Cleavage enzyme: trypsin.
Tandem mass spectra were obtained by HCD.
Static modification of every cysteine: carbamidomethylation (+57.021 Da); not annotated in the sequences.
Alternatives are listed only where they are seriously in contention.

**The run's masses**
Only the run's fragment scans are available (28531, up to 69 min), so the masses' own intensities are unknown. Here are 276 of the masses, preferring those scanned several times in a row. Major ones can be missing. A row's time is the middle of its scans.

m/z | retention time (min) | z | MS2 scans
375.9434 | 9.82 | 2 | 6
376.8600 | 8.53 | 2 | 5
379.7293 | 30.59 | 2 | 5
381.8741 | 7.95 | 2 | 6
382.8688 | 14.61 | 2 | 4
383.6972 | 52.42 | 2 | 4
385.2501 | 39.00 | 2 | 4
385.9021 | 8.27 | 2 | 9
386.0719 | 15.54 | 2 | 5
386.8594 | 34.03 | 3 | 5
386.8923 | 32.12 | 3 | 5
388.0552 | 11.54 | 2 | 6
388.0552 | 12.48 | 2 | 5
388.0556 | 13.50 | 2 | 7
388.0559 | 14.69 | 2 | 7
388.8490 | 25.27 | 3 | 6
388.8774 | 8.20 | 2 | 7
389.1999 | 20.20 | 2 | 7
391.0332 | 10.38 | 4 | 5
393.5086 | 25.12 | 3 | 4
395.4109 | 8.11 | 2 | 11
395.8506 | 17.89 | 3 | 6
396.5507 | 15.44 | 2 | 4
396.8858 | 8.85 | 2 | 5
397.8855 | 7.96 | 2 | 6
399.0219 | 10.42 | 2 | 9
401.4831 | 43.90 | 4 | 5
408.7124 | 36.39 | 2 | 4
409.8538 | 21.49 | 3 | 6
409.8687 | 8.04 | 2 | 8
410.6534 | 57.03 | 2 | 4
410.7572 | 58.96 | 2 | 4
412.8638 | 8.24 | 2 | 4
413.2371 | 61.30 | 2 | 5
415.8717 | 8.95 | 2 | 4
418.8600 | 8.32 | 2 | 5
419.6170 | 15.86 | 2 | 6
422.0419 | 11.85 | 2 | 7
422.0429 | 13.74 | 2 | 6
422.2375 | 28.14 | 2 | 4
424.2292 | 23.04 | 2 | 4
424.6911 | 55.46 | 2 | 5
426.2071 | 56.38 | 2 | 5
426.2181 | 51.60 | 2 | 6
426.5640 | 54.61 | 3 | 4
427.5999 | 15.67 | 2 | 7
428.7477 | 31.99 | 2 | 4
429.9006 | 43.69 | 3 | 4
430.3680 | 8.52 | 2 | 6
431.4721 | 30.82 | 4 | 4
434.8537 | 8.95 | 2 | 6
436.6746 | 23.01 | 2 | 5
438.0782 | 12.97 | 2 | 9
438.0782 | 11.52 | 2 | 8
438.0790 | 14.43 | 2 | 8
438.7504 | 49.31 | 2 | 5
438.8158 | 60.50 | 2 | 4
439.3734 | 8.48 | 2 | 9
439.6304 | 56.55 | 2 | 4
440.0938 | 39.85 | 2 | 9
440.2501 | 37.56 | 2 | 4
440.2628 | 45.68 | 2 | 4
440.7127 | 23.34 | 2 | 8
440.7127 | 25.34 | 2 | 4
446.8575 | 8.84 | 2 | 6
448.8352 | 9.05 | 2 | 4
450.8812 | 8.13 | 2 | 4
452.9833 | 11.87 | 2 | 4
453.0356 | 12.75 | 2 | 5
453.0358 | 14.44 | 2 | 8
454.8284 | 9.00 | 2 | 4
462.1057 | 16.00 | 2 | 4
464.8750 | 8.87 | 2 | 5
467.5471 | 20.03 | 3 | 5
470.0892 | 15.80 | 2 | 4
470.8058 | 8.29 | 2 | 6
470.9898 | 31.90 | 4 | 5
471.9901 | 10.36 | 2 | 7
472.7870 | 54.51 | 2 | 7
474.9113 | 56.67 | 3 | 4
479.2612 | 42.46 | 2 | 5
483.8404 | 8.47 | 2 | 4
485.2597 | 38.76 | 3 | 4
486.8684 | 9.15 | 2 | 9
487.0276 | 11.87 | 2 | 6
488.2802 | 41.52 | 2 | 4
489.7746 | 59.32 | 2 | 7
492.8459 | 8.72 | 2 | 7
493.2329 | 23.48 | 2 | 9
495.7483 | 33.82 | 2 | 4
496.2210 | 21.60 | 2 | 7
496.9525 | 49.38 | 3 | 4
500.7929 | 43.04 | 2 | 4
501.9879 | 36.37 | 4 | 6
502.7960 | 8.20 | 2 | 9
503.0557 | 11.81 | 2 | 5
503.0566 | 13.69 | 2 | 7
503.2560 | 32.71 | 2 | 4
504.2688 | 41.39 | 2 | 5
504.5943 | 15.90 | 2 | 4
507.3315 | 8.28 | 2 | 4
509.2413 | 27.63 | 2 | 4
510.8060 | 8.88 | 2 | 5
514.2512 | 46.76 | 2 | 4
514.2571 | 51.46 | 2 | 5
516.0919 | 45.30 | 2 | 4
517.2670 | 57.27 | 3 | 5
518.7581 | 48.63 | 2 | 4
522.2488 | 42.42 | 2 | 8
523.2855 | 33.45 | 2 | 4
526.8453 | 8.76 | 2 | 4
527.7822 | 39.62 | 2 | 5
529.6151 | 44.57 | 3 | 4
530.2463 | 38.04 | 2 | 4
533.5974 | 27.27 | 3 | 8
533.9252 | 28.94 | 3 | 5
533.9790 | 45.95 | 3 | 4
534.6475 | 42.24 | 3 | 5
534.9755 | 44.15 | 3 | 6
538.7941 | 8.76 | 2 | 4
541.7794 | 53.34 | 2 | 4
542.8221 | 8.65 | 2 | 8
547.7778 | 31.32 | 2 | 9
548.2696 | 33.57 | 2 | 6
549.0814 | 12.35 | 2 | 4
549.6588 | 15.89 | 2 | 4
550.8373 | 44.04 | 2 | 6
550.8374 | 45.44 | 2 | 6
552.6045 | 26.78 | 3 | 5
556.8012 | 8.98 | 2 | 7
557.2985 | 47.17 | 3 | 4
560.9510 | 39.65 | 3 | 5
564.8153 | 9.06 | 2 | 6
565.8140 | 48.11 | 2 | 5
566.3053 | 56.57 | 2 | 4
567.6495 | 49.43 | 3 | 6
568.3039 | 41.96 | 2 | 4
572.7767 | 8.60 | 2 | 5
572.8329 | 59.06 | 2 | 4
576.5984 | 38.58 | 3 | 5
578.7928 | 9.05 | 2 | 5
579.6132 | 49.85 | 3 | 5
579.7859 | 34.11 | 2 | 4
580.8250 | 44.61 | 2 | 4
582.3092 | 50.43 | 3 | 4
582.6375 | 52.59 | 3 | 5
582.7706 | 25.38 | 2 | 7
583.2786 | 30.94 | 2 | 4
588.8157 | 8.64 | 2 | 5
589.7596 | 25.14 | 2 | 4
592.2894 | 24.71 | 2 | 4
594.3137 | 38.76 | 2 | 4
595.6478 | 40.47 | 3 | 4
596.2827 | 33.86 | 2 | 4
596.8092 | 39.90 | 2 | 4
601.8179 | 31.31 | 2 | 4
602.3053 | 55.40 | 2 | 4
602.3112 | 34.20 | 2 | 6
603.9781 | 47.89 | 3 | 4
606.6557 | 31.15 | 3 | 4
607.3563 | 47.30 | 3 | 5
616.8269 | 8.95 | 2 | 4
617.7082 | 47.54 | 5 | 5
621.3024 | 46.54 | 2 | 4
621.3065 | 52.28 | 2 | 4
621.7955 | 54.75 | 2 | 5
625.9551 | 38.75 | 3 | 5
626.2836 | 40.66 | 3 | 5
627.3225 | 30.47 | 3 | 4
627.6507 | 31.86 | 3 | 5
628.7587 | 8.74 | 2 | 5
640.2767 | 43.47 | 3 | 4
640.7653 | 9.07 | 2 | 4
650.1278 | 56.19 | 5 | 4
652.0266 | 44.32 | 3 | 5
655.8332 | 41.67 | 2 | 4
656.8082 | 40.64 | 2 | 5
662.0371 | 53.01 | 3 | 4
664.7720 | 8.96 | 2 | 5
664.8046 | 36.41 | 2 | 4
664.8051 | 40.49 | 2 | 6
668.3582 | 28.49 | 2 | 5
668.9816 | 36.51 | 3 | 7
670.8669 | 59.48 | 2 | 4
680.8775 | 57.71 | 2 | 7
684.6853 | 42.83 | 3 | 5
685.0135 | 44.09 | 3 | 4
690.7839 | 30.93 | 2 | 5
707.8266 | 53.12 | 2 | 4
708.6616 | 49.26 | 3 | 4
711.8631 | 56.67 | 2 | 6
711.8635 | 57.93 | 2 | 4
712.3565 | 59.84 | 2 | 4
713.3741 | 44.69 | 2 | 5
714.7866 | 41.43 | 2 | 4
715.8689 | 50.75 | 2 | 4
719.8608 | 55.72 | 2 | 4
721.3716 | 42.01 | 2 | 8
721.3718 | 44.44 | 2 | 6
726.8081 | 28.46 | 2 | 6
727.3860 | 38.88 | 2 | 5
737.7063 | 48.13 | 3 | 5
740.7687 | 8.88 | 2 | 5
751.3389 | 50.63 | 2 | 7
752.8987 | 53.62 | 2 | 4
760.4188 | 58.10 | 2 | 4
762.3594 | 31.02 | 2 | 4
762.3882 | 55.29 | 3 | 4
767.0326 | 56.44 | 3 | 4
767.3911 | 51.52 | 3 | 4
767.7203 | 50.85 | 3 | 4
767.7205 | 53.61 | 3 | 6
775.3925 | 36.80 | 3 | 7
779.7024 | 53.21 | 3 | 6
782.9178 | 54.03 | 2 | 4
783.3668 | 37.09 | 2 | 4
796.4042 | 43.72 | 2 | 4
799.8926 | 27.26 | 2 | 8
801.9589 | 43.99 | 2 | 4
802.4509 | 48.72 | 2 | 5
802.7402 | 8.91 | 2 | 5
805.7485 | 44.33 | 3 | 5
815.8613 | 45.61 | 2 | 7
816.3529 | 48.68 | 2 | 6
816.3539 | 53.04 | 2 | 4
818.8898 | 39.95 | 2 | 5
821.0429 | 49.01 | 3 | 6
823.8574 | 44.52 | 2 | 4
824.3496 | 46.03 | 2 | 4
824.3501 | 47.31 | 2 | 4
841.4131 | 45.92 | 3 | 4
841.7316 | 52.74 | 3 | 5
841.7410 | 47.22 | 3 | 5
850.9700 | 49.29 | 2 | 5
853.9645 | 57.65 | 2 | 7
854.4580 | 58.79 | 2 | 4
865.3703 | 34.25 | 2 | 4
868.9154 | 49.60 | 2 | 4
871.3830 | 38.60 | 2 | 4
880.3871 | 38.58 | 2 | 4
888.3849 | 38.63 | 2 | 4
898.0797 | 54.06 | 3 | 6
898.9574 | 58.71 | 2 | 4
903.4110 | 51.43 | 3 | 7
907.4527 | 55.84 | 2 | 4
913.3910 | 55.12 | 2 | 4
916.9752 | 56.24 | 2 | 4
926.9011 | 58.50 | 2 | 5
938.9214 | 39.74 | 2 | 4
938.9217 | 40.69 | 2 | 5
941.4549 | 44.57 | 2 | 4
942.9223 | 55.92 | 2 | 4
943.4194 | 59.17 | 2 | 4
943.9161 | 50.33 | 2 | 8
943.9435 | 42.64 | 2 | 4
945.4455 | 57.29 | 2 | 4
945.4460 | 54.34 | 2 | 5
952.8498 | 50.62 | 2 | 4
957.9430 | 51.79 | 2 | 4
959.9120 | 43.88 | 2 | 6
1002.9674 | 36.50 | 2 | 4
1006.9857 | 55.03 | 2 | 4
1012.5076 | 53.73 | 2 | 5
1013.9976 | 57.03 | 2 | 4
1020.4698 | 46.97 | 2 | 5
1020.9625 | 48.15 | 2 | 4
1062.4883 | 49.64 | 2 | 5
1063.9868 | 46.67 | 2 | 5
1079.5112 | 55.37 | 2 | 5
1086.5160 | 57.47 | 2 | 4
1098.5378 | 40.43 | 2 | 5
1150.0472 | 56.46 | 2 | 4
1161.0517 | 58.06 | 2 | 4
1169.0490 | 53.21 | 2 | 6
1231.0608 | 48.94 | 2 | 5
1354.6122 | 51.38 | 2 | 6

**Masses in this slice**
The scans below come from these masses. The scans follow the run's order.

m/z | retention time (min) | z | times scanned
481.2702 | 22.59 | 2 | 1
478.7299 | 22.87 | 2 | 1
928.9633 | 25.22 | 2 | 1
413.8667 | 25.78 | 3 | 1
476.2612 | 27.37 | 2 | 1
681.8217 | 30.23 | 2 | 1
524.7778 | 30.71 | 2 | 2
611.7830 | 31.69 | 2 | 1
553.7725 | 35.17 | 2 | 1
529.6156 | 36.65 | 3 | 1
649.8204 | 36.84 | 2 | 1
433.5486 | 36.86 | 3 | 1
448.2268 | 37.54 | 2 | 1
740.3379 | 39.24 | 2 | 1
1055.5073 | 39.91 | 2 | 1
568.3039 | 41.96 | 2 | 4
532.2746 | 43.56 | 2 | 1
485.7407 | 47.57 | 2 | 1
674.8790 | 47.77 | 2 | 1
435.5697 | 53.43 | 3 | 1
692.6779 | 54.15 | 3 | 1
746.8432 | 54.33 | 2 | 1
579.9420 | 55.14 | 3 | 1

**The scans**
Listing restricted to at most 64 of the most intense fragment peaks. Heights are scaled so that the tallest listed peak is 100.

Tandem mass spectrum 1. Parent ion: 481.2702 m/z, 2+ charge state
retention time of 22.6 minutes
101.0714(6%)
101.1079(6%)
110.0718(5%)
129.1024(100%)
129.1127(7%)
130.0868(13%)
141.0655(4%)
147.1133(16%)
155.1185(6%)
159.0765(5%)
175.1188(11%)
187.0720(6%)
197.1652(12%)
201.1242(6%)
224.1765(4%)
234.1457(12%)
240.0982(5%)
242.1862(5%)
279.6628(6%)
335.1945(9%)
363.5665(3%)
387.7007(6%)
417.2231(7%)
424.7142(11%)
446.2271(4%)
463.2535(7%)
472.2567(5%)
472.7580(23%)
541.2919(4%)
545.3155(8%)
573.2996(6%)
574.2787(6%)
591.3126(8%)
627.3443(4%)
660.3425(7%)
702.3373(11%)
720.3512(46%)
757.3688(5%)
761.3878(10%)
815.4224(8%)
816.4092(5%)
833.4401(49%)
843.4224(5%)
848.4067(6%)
Ion assignments:
mz,ion
101.0714,immonium Q
101.1079,a1
129.1024,y1-H2O
130.0868,y1-NH3
147.1133,y1
224.1765,b2-H2O
234.1457,y2
242.1862,b2
335.1945,y3
417.2231,y7^2
446.2271,y4-NH3
463.2535,y4
472.7580,p-NH3^2
573.2996,y5-H2O
574.2787,y5-NH3
591.3126,y5
627.3443,b5
702.3373,y6-H2O
720.3512,y6
815.4224,b7
816.4092,y7-NH3
833.4401,y7
What it could be: {"KLEQQTSK": "99%"}

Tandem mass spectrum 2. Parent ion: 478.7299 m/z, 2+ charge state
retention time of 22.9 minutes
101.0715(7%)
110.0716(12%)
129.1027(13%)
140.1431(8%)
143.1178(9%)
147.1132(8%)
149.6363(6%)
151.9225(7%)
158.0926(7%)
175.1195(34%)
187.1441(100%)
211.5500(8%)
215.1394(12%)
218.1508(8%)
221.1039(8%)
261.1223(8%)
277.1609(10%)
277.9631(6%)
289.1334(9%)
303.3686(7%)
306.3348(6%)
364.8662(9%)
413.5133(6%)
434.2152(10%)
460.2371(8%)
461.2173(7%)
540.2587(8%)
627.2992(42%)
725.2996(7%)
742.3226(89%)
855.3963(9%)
Ion assignments:
mz,ion
110.0716,immonium H
158.0926,y1-NH3
175.1195,y1
187.1441,a2
215.1394,b2
540.2587,y4
627.2992,y5
725.2996,y6-NH3
742.3226,y6
855.3963,y7
What it could be: {"TLDSNNHR": "90%"}

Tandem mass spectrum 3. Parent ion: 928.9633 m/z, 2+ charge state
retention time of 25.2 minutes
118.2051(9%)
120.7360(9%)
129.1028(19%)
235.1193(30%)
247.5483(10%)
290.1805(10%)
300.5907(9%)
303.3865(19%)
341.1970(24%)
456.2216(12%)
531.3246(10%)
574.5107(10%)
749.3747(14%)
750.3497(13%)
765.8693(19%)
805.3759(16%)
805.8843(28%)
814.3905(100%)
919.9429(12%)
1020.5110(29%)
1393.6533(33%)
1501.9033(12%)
Ion assignments:
mz,ion
129.1028,y1-H2O
235.1193,int PH
341.1970,y3
456.2216,y4
749.3747,y7
750.3497,b14-NH3^2
765.8693,y14^2
805.3759,y15-H2O^2
805.8843,y15-NH3^2
814.3905,y15^2
919.9429,p-H2O^2
1020.5110,y10
1393.6533,y13
What it could be: {"TKPHCNVGTIGHVDHGK": "90%"}

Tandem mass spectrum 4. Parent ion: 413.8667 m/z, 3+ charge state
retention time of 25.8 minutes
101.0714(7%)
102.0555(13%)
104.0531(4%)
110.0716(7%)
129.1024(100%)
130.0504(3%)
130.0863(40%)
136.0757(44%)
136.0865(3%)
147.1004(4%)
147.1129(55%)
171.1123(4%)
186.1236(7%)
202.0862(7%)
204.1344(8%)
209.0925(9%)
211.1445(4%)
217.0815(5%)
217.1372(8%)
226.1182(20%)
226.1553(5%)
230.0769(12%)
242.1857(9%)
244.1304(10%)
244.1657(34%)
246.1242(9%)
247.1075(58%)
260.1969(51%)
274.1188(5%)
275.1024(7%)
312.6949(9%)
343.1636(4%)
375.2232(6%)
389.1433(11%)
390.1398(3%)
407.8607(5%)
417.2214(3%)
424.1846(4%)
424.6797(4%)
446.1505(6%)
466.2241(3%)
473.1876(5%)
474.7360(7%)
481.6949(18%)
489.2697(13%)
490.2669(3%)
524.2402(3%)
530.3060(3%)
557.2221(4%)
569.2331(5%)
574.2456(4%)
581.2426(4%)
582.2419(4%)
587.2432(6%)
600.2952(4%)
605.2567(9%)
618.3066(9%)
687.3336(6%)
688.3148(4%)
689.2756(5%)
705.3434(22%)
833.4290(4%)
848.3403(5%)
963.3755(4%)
Ion assignments:
mz,ion
101.0714,a1
102.0555,immonium E
129.1024,y1-H2O
130.0863,y1-NH3
136.0757,immonium Y
147.1129,y1
217.0815,int SE
230.0769,int ND
242.1857,y2-H2O
244.1304,int DK
260.1969,y2
274.1188,b2-H2O
275.1024,b2-NH3
343.1636,int NDL
375.2232,y3
389.1433,b3-H2O
407.8607,p-H2O^3
417.2214,y7^2
424.1846,b7-H2O^2
424.6797,b7-NH3^2
446.1505,int SEND
466.2241,y8-NH3^2
474.7360,y8^2
481.6949,b8-H2O^2
489.2697,y4
600.2952,y5-H2O
605.2567,b5-NH3
618.3066,y5
687.3336,y6-H2O
688.3148,y6-NH3
705.3434,y6
833.4290,y7
848.3403,b7-NH3
963.3755,b8-NH3
What it could be: {"QYDKSENDLK": "99%"}

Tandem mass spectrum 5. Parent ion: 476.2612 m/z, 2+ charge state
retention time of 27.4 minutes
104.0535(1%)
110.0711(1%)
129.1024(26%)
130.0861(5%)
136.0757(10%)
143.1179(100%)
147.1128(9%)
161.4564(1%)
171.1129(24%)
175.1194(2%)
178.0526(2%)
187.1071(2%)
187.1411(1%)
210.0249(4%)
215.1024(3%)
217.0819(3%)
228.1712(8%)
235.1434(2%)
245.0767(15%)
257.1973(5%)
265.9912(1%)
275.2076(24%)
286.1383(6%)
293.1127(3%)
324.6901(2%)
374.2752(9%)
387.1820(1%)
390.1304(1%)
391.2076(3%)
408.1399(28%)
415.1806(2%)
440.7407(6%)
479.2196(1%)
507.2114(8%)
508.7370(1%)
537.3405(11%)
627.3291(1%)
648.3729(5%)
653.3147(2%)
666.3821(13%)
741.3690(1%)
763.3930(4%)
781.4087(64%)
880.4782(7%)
Ion assignments:
mz,ion
129.1024,y1-H2O
130.0861,y1-NH3
136.0757,immonium Y
143.1179,a2
147.1128,y1
171.1129,b2
187.1071,int VD-CO
215.1024,int VD
217.0819,int DE-CO
228.1712,int VK
245.0767,int DE
257.1973,y2-H2O
275.2076,y2
286.1383,b3
293.1127,int EY
324.6901,y5-H2O^2
374.2752,y3
390.1304,int DEY-H2O
391.2076,y6^2
408.1399,int DEY
415.1806,b4
440.7407,y7^2
507.2114,int VDEY
537.3405,y4
648.3729,y5-H2O
666.3821,y5
763.3930,y6-H2O
781.4087,y6
880.4782,y7
What it could be: {"AVDEYVKK": "99%"}

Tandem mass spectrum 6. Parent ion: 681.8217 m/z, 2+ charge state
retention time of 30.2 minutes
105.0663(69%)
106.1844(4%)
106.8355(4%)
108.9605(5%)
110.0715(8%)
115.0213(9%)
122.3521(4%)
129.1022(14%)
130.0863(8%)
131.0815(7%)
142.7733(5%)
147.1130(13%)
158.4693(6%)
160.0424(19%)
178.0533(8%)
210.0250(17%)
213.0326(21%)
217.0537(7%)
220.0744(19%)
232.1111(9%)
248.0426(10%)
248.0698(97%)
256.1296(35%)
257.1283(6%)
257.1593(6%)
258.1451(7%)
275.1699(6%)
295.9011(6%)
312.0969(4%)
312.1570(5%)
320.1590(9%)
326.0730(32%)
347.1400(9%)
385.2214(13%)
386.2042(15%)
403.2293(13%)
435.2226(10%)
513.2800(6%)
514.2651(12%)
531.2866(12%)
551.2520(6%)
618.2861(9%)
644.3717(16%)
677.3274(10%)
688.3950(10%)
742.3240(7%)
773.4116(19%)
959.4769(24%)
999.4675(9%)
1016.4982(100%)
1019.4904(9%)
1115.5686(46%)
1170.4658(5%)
Ion assignments:
mz,ion
129.1022,y1-H2O
130.0863,y1-NH3
147.1130,y1
220.0744,a2
248.0698,b2
257.1593,y2-H2O
258.1451,y2-NH3
275.1699,y2
347.1400,b3
385.2214,y3-H2O
386.2042,y3-NH3
403.2293,y3
513.2800,y4-H2O
514.2651,y4-NH3
531.2866,y4
644.3717,y5
773.4116,y6
959.4769,y8
999.4675,y9-NH3
1016.4982,y9
1115.5686,y10
What it could be: {"SCVGGEELQQQK": "99%"}

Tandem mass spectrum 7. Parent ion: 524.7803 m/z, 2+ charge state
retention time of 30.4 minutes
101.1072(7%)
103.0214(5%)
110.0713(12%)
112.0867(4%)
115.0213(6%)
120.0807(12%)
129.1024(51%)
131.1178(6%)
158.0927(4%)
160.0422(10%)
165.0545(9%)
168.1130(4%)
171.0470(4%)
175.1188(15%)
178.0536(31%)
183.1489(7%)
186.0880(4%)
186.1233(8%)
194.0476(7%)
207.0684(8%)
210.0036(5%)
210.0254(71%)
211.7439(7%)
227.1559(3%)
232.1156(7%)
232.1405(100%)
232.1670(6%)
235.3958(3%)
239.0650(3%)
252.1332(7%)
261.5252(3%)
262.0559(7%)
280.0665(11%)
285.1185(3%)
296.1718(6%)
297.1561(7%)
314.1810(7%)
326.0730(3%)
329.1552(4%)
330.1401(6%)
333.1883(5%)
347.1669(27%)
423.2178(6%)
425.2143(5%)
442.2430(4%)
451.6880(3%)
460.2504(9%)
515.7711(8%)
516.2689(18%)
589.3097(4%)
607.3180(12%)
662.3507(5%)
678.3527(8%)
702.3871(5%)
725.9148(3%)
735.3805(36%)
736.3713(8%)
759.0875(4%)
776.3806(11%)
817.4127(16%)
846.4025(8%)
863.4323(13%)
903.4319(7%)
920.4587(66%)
Ion assignments:
mz,ion
101.1072,a1
112.0867,immonium R-NH3
120.0807,immonium F
158.0927,y1-NH3
168.1130,b2-H2O
175.1188,y1
186.0880,int GQ
186.1233,b2
232.1405,y2
296.1718,b3-H2O
297.1561,b3-NH3
314.1810,b3
329.1552,y3-H2O
330.1401,y3-NH3
347.1669,y3
425.2143,b5-NH3
442.2430,b5
460.2504,y4
515.7711,p-H2O^2
516.2689,p-NH3^2
589.3097,b6
607.3180,y5
678.3527,y6
702.3871,b7
735.3805,y7
817.4127,b8
846.4025,y8-NH3
863.4323,y8
903.4319,y9-NH3
920.4587,y9
What it could be: {"KGQGAFLN[Deamidated]GR": "99%"}

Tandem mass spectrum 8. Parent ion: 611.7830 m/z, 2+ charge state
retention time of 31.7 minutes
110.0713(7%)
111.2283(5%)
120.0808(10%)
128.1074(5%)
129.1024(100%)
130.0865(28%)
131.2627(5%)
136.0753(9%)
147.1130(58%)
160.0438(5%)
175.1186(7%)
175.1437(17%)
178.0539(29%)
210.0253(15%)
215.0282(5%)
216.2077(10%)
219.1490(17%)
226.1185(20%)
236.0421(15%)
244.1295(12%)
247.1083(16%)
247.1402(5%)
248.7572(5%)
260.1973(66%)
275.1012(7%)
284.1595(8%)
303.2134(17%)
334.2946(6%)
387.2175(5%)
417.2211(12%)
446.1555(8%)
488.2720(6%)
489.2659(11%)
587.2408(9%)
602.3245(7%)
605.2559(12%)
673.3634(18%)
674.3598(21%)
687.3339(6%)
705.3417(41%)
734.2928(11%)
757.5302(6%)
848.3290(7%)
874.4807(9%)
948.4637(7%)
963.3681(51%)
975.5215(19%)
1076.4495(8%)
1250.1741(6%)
Relative to scan 4, the neutral mass is about 17.03 Da lighter. Shared peaks include that scan's y1, y2, y4, y6 and y7^2.
Ion assignments:
mz,ion
129.1024,y1-H2O
130.0865,y1-NH3
136.0753,immonium Y
147.1130,y1
244.1295,int DK
247.1083,a2
260.1973,y2
275.1012,b2
417.2211,y7^2
489.2659,y4
587.2408,b5-H2O
605.2559,b5
687.3339,y6-H2O
705.3417,y6
734.2928,b6
948.4637,y8
963.3681,b8
1076.4495,b9
What it could be: {"[Gln->pyro-Glu]-QYDKSENDLK": "99%"}

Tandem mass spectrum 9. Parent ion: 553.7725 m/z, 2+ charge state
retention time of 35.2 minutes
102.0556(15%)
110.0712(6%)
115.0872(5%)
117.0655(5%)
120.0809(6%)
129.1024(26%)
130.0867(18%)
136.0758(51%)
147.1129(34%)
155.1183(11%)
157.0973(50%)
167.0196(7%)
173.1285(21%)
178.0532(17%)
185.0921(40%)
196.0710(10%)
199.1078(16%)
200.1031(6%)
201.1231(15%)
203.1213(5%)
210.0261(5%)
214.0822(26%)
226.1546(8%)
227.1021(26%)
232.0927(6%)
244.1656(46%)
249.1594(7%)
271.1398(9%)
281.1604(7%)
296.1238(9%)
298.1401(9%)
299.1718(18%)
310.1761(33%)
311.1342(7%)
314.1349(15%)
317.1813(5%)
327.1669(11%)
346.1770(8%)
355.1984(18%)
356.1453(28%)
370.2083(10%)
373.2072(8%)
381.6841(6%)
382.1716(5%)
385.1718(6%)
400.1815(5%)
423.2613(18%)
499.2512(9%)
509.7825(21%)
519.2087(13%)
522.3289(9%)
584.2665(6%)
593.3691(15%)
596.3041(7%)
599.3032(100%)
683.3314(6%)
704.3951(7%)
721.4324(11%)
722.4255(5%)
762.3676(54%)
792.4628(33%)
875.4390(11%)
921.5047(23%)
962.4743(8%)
Ion assignments:
mz,ion
102.0556,immonium E
117.0655,a2
129.1024,y1-H2O
130.0867,y1-NH3
136.0758,immonium Y
147.1129,y1
214.0822,b3-H2O
226.1546,y2-H2O
232.0927,b3
244.1656,y2
327.1669,b4-H2O
355.1984,y3-H2O
356.1453,int PEE
373.2072,y3
381.6841,y6^2
519.2087,int YPEE
599.3032,y5
762.3676,y6
962.4743,y8
What it could be: {"GSSLYPEEPK": "99%"}
Apparently also in the isolation window: SPEAQAVIYK, charge 2, m/z 553.30; its peaks: b2 185.0921, y2 310.1761, b3 314.1349, b4 385.1718, y3 423.2613, y4 522.3289, b6 584.2665, y5 593.3691, b7 683.3314, y7 792.4628, y8 921.5047

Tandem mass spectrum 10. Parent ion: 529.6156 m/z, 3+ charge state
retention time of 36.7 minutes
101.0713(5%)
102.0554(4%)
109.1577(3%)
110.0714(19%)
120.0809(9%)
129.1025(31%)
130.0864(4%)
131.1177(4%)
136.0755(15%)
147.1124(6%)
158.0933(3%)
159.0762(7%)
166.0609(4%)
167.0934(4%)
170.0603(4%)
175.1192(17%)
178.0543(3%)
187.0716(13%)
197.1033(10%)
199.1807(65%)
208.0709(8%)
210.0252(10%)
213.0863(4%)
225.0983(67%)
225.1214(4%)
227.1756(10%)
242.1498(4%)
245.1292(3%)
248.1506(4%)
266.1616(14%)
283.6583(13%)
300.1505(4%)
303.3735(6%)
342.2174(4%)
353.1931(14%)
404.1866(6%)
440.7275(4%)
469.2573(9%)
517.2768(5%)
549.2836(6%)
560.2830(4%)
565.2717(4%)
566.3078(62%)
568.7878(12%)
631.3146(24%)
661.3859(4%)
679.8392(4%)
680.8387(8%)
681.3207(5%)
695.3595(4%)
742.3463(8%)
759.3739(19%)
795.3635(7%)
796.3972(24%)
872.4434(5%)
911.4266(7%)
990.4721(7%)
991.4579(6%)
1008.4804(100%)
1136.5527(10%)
Ion assignments:
mz,ion
102.0554,immonium E
110.0714,immonium H
120.0809,immonium F
158.0933,y1-NH3
175.1192,y1
197.1033,int SH-CO
199.1807,a2
213.0863,int PD
225.0983,int SH
227.1756,b2
245.1292,int PF
266.1616,int HK
283.6583,y4^2
353.1931,int SHK
469.2573,y3
549.2836,y4-NH3
560.2830,y9-NH3^2
566.3078,y4
568.7878,y9^2
680.8387,y11^2
695.3595,y5
796.3972,y6
911.4266,y7
990.4721,y8-H2O
991.4579,y8-NH3
1008.4804,y8
What it could be: {"LISHKPDTEPFFR": "99%"}
Apparently also in the isolation window: DALQNLNDR, charge 2, m/z 529.77; its peaks: b2 187.0716, y3 404.1866, y4 517.2768, y5 631.3146, y6 759.3739

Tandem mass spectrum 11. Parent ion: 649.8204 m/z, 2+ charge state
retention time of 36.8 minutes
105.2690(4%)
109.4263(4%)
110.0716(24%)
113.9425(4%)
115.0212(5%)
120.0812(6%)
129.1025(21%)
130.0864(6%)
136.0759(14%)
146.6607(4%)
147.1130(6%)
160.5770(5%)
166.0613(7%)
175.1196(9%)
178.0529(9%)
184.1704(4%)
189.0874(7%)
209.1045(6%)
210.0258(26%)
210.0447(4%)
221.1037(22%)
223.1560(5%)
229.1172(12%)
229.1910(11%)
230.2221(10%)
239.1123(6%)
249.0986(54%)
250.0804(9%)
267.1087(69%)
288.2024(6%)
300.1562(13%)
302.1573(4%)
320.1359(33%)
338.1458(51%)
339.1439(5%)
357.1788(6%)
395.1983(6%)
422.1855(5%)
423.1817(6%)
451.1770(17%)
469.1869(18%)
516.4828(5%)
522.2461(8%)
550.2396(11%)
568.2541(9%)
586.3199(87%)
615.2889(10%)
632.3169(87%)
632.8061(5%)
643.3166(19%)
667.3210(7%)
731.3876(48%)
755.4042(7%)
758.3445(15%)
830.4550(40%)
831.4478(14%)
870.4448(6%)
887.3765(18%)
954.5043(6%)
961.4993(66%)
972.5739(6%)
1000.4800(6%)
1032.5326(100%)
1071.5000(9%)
Ion assignments:
mz,ion
110.0716,immonium H
175.1196,y1
209.1045,int HA
239.1123,a2
249.0986,b2-H2O
267.1087,b2
320.1359,b3-H2O
338.1458,b3
422.1855,y3
451.1770,b4-H2O
469.1869,b4
550.2396,b5-H2O
568.2541,b5
615.2889,y5-NH3
632.3169,y5
667.3210,b6
731.3876,y6
830.4550,y7
961.4993,y8
1032.5326,y9
What it could be: {"EHAMVVPLCSR": "99%"}

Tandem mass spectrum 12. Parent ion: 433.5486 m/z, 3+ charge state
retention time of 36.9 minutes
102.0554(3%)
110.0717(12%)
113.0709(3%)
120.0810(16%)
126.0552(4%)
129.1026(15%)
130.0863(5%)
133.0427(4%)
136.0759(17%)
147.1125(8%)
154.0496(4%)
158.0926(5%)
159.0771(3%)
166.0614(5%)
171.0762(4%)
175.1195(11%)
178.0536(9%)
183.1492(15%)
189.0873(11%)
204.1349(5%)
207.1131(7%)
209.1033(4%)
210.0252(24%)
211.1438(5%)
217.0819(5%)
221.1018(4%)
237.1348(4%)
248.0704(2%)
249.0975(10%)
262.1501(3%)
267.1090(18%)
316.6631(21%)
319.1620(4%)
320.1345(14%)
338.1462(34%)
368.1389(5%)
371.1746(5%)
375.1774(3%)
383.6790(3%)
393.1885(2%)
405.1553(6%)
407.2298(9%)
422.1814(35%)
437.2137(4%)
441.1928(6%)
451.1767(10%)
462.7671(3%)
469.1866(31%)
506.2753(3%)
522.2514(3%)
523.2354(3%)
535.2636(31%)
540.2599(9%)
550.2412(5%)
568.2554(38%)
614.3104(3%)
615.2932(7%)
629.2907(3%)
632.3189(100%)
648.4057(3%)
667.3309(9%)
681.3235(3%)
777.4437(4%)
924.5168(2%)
Same neutral mass as scan 11, at another charge and at about the same time. Shared peaks include that scan's b2, b3, b4, b5, y1, y3 and y5.
Ion assignments:
mz,ion
102.0554,a1
110.0717,immonium H
133.0427,immonium C(cam)
158.0926,y1-NH3
175.1195,y1
183.1492,int PL-CO
209.1033,int HA
211.1438,int PL
248.0704,int CS
249.0975,b2-H2O
262.1501,y2
267.1090,b2
316.6631,y5^2
320.1345,b3-H2O
338.1462,b3
371.1746,int PLC
405.1553,y3-NH3
422.1814,y3
441.1928,a4
451.1767,b4-H2O
469.1866,b4
535.2636,y4
540.2599,a5
550.2412,b5-H2O
568.2554,b5
614.3104,y5-H2O
615.2932,y5-NH3
632.3189,y5
What it could be: {"EHAMVVPLCSR": "99%"}

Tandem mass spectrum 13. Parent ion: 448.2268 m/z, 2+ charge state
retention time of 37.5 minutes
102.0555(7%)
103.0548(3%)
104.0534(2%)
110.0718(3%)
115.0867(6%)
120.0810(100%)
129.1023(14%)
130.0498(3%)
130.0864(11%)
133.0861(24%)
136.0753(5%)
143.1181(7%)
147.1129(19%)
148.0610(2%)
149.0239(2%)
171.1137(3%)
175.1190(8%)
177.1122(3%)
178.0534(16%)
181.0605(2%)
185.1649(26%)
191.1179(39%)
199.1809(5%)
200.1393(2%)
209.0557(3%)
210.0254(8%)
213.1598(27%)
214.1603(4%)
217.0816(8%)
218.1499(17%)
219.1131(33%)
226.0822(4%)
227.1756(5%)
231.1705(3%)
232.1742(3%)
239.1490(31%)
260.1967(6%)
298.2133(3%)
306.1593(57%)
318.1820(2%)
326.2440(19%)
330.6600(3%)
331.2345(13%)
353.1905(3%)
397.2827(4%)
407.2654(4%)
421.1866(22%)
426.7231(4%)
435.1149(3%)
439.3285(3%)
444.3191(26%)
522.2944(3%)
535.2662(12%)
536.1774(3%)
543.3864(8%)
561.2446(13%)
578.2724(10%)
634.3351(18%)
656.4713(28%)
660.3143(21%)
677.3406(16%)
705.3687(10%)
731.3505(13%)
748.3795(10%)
Ion assignments:
mz,ion
104.0534,immonium M
120.0810,immonium F
143.1181,int AV-CO
171.1137,int AV
175.1190,y1
191.1179,a2
219.1131,b2
306.1593,y2
318.1820,b3
330.6600,y5-NH3^2
421.1866,y3
561.2446,y4-NH3
578.2724,y4
660.3143,y5-NH3
677.3406,y5
731.3505,y6-NH3
748.3795,y6
What it could be: {"FAVR[Deamidated]DMR": "90%"}

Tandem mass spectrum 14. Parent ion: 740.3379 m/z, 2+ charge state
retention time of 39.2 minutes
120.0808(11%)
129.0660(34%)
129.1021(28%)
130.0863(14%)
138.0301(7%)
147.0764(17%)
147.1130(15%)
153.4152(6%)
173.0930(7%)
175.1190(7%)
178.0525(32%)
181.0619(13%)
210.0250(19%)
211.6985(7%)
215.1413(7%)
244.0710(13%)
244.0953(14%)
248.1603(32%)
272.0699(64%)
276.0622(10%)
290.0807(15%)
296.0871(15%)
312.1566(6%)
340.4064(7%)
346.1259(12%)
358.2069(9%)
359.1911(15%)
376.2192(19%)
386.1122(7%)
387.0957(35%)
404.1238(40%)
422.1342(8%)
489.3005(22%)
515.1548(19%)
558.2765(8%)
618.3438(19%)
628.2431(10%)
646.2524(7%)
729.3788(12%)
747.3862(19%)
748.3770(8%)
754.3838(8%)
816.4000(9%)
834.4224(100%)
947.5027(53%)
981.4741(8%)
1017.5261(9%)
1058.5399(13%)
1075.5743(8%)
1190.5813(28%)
Ion assignments:
mz,ion
129.1021,y1-H2O
130.0863,y1-NH3
147.1130,y1
248.1603,y2
272.0699,b2-H2O
276.0622,int CD
290.0807,b2
346.1259,int SEE
358.2069,y3-H2O
359.1911,y3-NH3
376.2192,y3
387.0957,b3-H2O
404.1238,int CDQ
489.3005,y4
515.1548,b4-H2O
618.3438,y5
628.2431,b5-H2O
646.2524,b5
729.3788,y6-H2O
747.3862,y6
816.4000,y7-H2O
834.4224,y7
947.5027,y8
1058.5399,y9-NH3
1075.5743,y9
1190.5813,y10
What it could be: {"ECDQLSEELQTK": "99%"}

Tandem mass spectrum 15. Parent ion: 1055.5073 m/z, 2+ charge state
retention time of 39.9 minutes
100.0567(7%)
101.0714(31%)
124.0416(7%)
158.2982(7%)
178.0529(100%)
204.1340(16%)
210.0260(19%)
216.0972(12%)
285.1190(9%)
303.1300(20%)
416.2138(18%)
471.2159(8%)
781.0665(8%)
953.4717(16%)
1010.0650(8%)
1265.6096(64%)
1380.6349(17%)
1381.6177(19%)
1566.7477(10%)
Ion assignments:
mz,ion
101.0714,immonium Q
204.1340,y2
216.0972,int SQ
285.1190,b3-H2O
303.1300,b3
416.2138,b4
953.4717,y9
1265.6096,y12
1380.6349,y13
1566.7477,y15
What it could be: {"SSQLQSVDPSQGNNSTYLGK": "90%"}

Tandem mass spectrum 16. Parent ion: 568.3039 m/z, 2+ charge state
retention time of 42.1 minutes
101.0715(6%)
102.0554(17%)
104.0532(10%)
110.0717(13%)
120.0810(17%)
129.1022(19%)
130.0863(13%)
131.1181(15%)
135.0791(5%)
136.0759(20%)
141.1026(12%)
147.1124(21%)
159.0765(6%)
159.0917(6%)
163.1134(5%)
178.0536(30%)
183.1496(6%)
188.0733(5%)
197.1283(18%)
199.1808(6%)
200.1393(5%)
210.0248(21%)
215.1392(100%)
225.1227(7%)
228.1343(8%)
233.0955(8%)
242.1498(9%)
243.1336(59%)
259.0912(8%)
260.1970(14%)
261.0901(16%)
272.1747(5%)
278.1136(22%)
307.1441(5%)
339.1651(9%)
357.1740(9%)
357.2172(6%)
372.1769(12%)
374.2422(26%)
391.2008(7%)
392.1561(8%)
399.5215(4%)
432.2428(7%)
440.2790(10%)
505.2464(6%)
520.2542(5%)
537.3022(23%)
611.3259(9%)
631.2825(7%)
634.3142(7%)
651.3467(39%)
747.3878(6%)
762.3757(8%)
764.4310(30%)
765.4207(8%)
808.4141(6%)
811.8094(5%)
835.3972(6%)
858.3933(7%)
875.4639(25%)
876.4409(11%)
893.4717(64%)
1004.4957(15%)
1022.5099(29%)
Ion assignments:
mz,ion
102.0554,immonium E
129.1022,y1-H2O
130.0863,y1-NH3
136.0759,immonium Y
147.1124,y1
200.1393,int LN-CO
215.1392,a2
225.1227,b2-H2O
228.1343,int LN
243.1336,b2
259.0912,int Q[Deamidated]E
260.1970,y2
278.1136,int NY
339.1651,int ELN-H2O
357.1740,int ELN
357.2172,y3-NH3
372.1769,b3
374.2422,y3
391.2008,int LNY
392.1561,int NYN
537.3022,y4
634.3142,y5-NH3
651.3467,y5
762.3757,b6
764.4310,y6
858.3933,b7-H2O
875.4639,y7-H2O
876.4409,y7-NH3
893.4717,y7
1004.4957,y8-H2O
1022.5099,y8
What it could be: {"LQ[Deamidated]ELNYNLK": "98%"}

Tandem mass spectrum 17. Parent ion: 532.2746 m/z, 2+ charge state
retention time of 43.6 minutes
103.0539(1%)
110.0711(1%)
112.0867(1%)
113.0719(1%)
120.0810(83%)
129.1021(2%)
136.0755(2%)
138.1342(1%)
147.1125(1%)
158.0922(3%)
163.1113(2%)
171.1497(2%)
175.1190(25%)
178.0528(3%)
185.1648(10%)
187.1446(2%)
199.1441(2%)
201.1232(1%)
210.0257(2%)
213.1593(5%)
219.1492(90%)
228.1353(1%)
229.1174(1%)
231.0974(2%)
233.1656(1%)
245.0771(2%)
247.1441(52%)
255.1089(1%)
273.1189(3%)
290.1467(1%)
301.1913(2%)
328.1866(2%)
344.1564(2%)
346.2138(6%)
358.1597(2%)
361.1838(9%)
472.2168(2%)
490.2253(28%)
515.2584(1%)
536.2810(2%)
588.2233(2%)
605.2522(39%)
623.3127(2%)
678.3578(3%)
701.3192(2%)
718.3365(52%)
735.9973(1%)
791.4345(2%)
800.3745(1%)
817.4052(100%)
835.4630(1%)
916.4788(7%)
Ion assignments:
mz,ion
112.0867,immonium R-NH3
120.0810,immonium F
158.0922,y1-NH3
171.1497,int VV-CO
175.1190,y1
185.1648,int VL-CO
199.1441,int VV
201.1232,int LD-CO
213.1593,int VL
219.1492,a2
229.1174,int LD
245.0771,int DE
247.1441,b2
273.1189,y2-NH3
290.1467,y2
328.1866,int VLD
344.1564,y3-NH3
346.2138,b3
358.1597,int LDE
361.1838,y3
472.2168,y4-H2O
490.2253,y4
588.2233,y5-NH3
605.2522,y5
718.3365,y6
800.3745,y7-NH3
817.4052,y7
916.4788,y8
What it could be: {"FVVLDEADR": "99%"}

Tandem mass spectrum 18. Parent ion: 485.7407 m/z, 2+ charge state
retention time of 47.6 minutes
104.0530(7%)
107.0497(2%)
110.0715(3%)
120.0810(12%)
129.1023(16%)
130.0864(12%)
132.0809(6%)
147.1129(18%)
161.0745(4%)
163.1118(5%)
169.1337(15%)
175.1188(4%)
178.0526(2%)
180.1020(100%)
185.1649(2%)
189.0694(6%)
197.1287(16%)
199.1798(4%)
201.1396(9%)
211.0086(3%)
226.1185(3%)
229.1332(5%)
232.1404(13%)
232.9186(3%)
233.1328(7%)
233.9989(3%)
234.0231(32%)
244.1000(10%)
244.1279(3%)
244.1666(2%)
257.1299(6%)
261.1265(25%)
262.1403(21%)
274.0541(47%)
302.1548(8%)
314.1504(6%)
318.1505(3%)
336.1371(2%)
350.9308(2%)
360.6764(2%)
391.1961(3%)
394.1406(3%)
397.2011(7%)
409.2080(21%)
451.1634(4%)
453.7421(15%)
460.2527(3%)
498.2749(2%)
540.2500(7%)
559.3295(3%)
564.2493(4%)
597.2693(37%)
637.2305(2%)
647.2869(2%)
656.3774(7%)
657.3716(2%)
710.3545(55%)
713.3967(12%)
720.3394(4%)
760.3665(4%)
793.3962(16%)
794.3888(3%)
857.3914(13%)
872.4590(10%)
Ion assignments:
mz,ion
104.0530,immonium M
120.0810,immonium F
129.1023,y1-H2O
130.0864,y1-NH3
147.1129,y1
197.1287,b2-CH4SO
233.1328,a2
244.1279,y2-H2O
261.1265,b2
262.1403,y2
302.1548,int IGM
318.1505,int M[Oxidation]IG
336.1371,int GMF
391.1961,y3-H2O
394.1406,int MFD
409.2080,y3
451.1634,int GMFD
453.7421,p-CH4SO^2
498.2749,b5-CH4SO
540.2500,y4
597.2693,y5
710.3545,y6
760.3665,b7-CH4SO
793.3962,y7-CH4SO
857.3914,y7
What it could be: {"LM[Oxidation]IGMFDK": "99%"}

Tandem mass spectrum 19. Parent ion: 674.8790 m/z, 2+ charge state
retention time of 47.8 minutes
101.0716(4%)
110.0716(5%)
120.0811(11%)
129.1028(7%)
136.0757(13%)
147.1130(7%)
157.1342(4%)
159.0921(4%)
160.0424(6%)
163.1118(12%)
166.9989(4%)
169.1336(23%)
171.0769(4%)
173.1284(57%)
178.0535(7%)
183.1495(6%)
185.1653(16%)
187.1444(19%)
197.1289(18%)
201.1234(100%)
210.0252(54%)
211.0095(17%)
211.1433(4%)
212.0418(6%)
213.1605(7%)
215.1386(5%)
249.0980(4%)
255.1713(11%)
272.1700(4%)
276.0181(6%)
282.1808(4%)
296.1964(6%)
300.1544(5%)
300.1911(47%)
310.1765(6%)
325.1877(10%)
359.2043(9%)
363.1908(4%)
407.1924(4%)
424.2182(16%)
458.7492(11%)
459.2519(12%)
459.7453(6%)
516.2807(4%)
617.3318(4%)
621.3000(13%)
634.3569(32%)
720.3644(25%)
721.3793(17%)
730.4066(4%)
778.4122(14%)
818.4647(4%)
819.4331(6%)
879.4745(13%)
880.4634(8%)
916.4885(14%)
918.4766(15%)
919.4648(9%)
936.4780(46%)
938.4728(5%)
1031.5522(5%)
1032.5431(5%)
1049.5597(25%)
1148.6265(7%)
Ion assignments:
mz,ion
129.1028,y1-H2O
136.0757,immonium Y
147.1130,y1
173.1284,a2
183.1495,int PL-CO
185.1653,int LV-CO
201.1234,b2
211.1433,int PL
213.1605,int LV
282.1808,b3-H2O
300.1911,b3
310.1765,y2
325.1877,int PLN
407.1924,y3-NH3
424.2182,y3
516.2807,y10-H2O^2
617.3318,y5-NH3
634.3569,y5
721.3793,y6
778.4122,y7
918.4766,y9-H2O
936.4780,y9
1031.5522,y10-H2O
1032.5431,y10-NH3
1049.5597,y10
1148.6265,y11
What it could be: {"SLVLGTGSPLNYK": "99%"}

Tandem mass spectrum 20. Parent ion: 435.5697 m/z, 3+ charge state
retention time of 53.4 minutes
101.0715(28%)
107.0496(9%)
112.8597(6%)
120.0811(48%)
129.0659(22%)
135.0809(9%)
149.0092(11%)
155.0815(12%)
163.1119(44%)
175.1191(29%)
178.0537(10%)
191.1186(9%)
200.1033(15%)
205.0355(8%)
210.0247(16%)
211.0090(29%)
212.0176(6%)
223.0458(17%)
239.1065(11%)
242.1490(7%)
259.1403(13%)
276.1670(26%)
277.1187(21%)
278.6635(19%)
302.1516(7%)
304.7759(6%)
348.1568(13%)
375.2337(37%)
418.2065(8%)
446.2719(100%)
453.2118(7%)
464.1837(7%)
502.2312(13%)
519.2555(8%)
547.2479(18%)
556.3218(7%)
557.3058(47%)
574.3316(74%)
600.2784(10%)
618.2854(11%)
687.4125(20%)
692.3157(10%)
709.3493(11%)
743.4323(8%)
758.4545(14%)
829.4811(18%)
Ion assignments:
mz,ion
101.0715,a2
120.0811,immonium F
129.0659,b2
175.1191,y1
200.1033,b3
242.1490,int LQ
259.1403,y2-NH3
276.1670,y2
277.1187,int FE
278.6635,y5-H2O^2
348.1568,int AFE
375.2337,y3
446.2719,y4
519.2555,a6
547.2479,b6
556.3218,y5-H2O
557.3058,y5-NH3
574.3316,y5
600.2784,b7-H2O
618.2854,b7
687.4125,y6
758.4545,y7
829.4811,y8
What it could be: {"AGAFEAALQAVTR": "99%"}

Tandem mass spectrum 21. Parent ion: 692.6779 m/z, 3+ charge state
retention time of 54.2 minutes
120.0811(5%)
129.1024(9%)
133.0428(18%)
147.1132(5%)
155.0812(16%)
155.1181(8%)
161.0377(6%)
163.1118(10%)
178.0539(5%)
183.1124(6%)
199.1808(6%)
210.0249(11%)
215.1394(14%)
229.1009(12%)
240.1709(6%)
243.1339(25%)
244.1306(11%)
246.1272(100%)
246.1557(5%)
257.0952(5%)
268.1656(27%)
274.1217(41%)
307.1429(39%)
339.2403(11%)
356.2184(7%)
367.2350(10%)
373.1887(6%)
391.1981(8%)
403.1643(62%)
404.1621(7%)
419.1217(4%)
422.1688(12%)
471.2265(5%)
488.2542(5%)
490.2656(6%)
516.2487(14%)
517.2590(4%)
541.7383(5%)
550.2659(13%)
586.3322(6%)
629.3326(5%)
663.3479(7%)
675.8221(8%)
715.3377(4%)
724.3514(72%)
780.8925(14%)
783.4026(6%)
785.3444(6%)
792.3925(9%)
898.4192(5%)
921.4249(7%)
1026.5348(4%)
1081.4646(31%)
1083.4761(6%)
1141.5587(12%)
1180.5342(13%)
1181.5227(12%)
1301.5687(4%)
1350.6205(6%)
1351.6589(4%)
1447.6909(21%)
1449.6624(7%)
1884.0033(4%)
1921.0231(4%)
Ion assignments:
mz,ion
129.1024,y1-H2O
133.0428,a1
147.1132,y1
155.0812,int PG
215.1394,int LE-CO
243.1339,int LE
244.1306,int KD
246.1272,a2
268.1656,int LPG
274.1217,b2
307.1429,y2
356.2184,int LEI
367.2350,int PGLV
373.1887,int LVC
403.1643,b3
404.1621,y3-H2O
419.1217,int CEE
422.1688,y3
488.2542,a4
516.2487,b4
550.2659,y4
629.3326,b5
663.3479,y5
675.8221,y11^2
715.3377,y12-H2O^2
724.3514,y12^2
780.8925,y13^2
783.4026,b7
792.3925,y6
1081.4646,y8
1180.5342,y9
1447.6909,y12
What it could be: {"CLEILPGLVCEEIKDCK": "99%"}

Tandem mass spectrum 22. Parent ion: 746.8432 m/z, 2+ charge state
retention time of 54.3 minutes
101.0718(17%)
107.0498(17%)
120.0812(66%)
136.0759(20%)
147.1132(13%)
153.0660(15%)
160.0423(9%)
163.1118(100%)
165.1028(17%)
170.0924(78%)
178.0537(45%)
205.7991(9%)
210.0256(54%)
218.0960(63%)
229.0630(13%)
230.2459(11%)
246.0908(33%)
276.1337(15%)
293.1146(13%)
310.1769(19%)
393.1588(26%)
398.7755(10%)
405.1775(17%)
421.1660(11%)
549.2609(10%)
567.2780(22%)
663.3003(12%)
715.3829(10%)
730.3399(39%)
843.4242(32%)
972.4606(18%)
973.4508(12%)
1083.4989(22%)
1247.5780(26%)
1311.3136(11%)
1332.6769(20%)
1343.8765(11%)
Ion assignments:
mz,ion
101.0718,immonium Q
120.0812,immonium F
136.0759,immonium Y
147.1132,y1
218.0960,a2
229.0630,b2-NH3
246.0908,b2
276.1337,int FQ
293.1146,int YE
310.1769,y2
393.1588,b3
405.1775,int FQE
549.2609,y4-H2O
567.2780,y4
730.3399,y5
843.4242,y6
972.4606,y7
1083.4989,y8-NH3
What it could be: {"NMFQEIYEQYK": "99%"}

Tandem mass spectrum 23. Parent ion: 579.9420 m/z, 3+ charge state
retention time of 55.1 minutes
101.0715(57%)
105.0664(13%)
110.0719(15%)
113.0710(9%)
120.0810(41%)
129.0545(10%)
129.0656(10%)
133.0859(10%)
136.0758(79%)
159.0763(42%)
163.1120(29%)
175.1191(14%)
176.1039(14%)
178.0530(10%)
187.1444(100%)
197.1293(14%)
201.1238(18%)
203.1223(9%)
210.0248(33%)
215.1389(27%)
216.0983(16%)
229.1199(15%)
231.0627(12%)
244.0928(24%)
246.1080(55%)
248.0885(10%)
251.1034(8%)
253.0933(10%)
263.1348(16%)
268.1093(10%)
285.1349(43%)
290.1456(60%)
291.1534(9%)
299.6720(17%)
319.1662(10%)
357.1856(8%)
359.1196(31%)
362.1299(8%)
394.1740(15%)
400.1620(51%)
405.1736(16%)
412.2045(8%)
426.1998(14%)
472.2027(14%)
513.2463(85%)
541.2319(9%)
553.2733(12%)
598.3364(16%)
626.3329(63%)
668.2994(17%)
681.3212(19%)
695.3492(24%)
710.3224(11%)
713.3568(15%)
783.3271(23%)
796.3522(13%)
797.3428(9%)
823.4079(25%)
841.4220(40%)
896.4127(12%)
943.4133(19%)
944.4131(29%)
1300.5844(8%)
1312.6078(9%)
Ion assignments:
mz,ion
101.0715,immonium Q
110.0719,immonium H
120.0810,immonium F
136.0758,immonium Y
159.0763,y1-NH3
176.1039,y1
201.1238,int LS
216.0983,int SQ
229.1199,int DL
231.0627,int DD
244.0928,int DQ
246.1080,y2-NH3
251.1034,int YS
253.0933,int HD
263.1348,y2
285.1349,b2
357.1856,b6^2
359.1196,int DDQ
400.1620,b3
412.2045,b7-H2O^2
426.1998,y3
472.2027,int QLDD
513.2463,b4
598.3364,a5
626.3329,b5
695.3492,b6-H2O
713.3568,b6
823.4079,b7-H2O
841.4220,b7
1312.6078,b11
What it could be: {"FHDLLSQLDDQYSR[Deamidated]": "80%", "FHDLLSQLDDQYSR as its M+1 isotope": "5%"}
A deamidated peptide is hard to tell from a heavier isotope of the unmodified one.

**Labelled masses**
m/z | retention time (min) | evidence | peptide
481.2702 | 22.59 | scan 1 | KLEQQTSK
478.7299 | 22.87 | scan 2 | TLDSNNHR
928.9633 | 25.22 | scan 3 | TKPHCNVGTIGHVDHGK
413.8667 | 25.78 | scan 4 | QYDKSENDLK
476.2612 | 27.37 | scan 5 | AVDEYVKK
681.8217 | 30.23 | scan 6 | SCVGGEELQQQK
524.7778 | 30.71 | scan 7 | KGQGAFLN[Deamidated]GR
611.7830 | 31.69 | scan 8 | [Gln->pyro-Glu]-QYDKSENDLK
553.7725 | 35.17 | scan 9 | GSSLYPEEPK
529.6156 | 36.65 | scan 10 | LISHKPDTEPFFR
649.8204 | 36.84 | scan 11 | EHAMVVPLCSR
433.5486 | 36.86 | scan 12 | EHAMVVPLCSR
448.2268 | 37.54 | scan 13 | FAVR[Deamidated]DMR
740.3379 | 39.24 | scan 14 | ECDQLSEELQTK
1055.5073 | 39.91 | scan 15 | SSQLQSVDPSQGNNSTYLGK
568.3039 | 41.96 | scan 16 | LQ[Deamidated]ELNYNLK
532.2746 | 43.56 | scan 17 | FVVLDEADR
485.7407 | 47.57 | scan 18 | LM[Oxidation]IGMFDK
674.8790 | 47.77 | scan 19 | SLVLGTGSPLNYK
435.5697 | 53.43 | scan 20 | AGAFEAALQAVTR
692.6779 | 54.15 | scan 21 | CLEILPGLVCEEIKDCK
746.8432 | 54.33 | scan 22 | NMFQEIYEQYK
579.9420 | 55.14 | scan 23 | FHDLLSQLDDQYSR[Deamidated] (uncertain)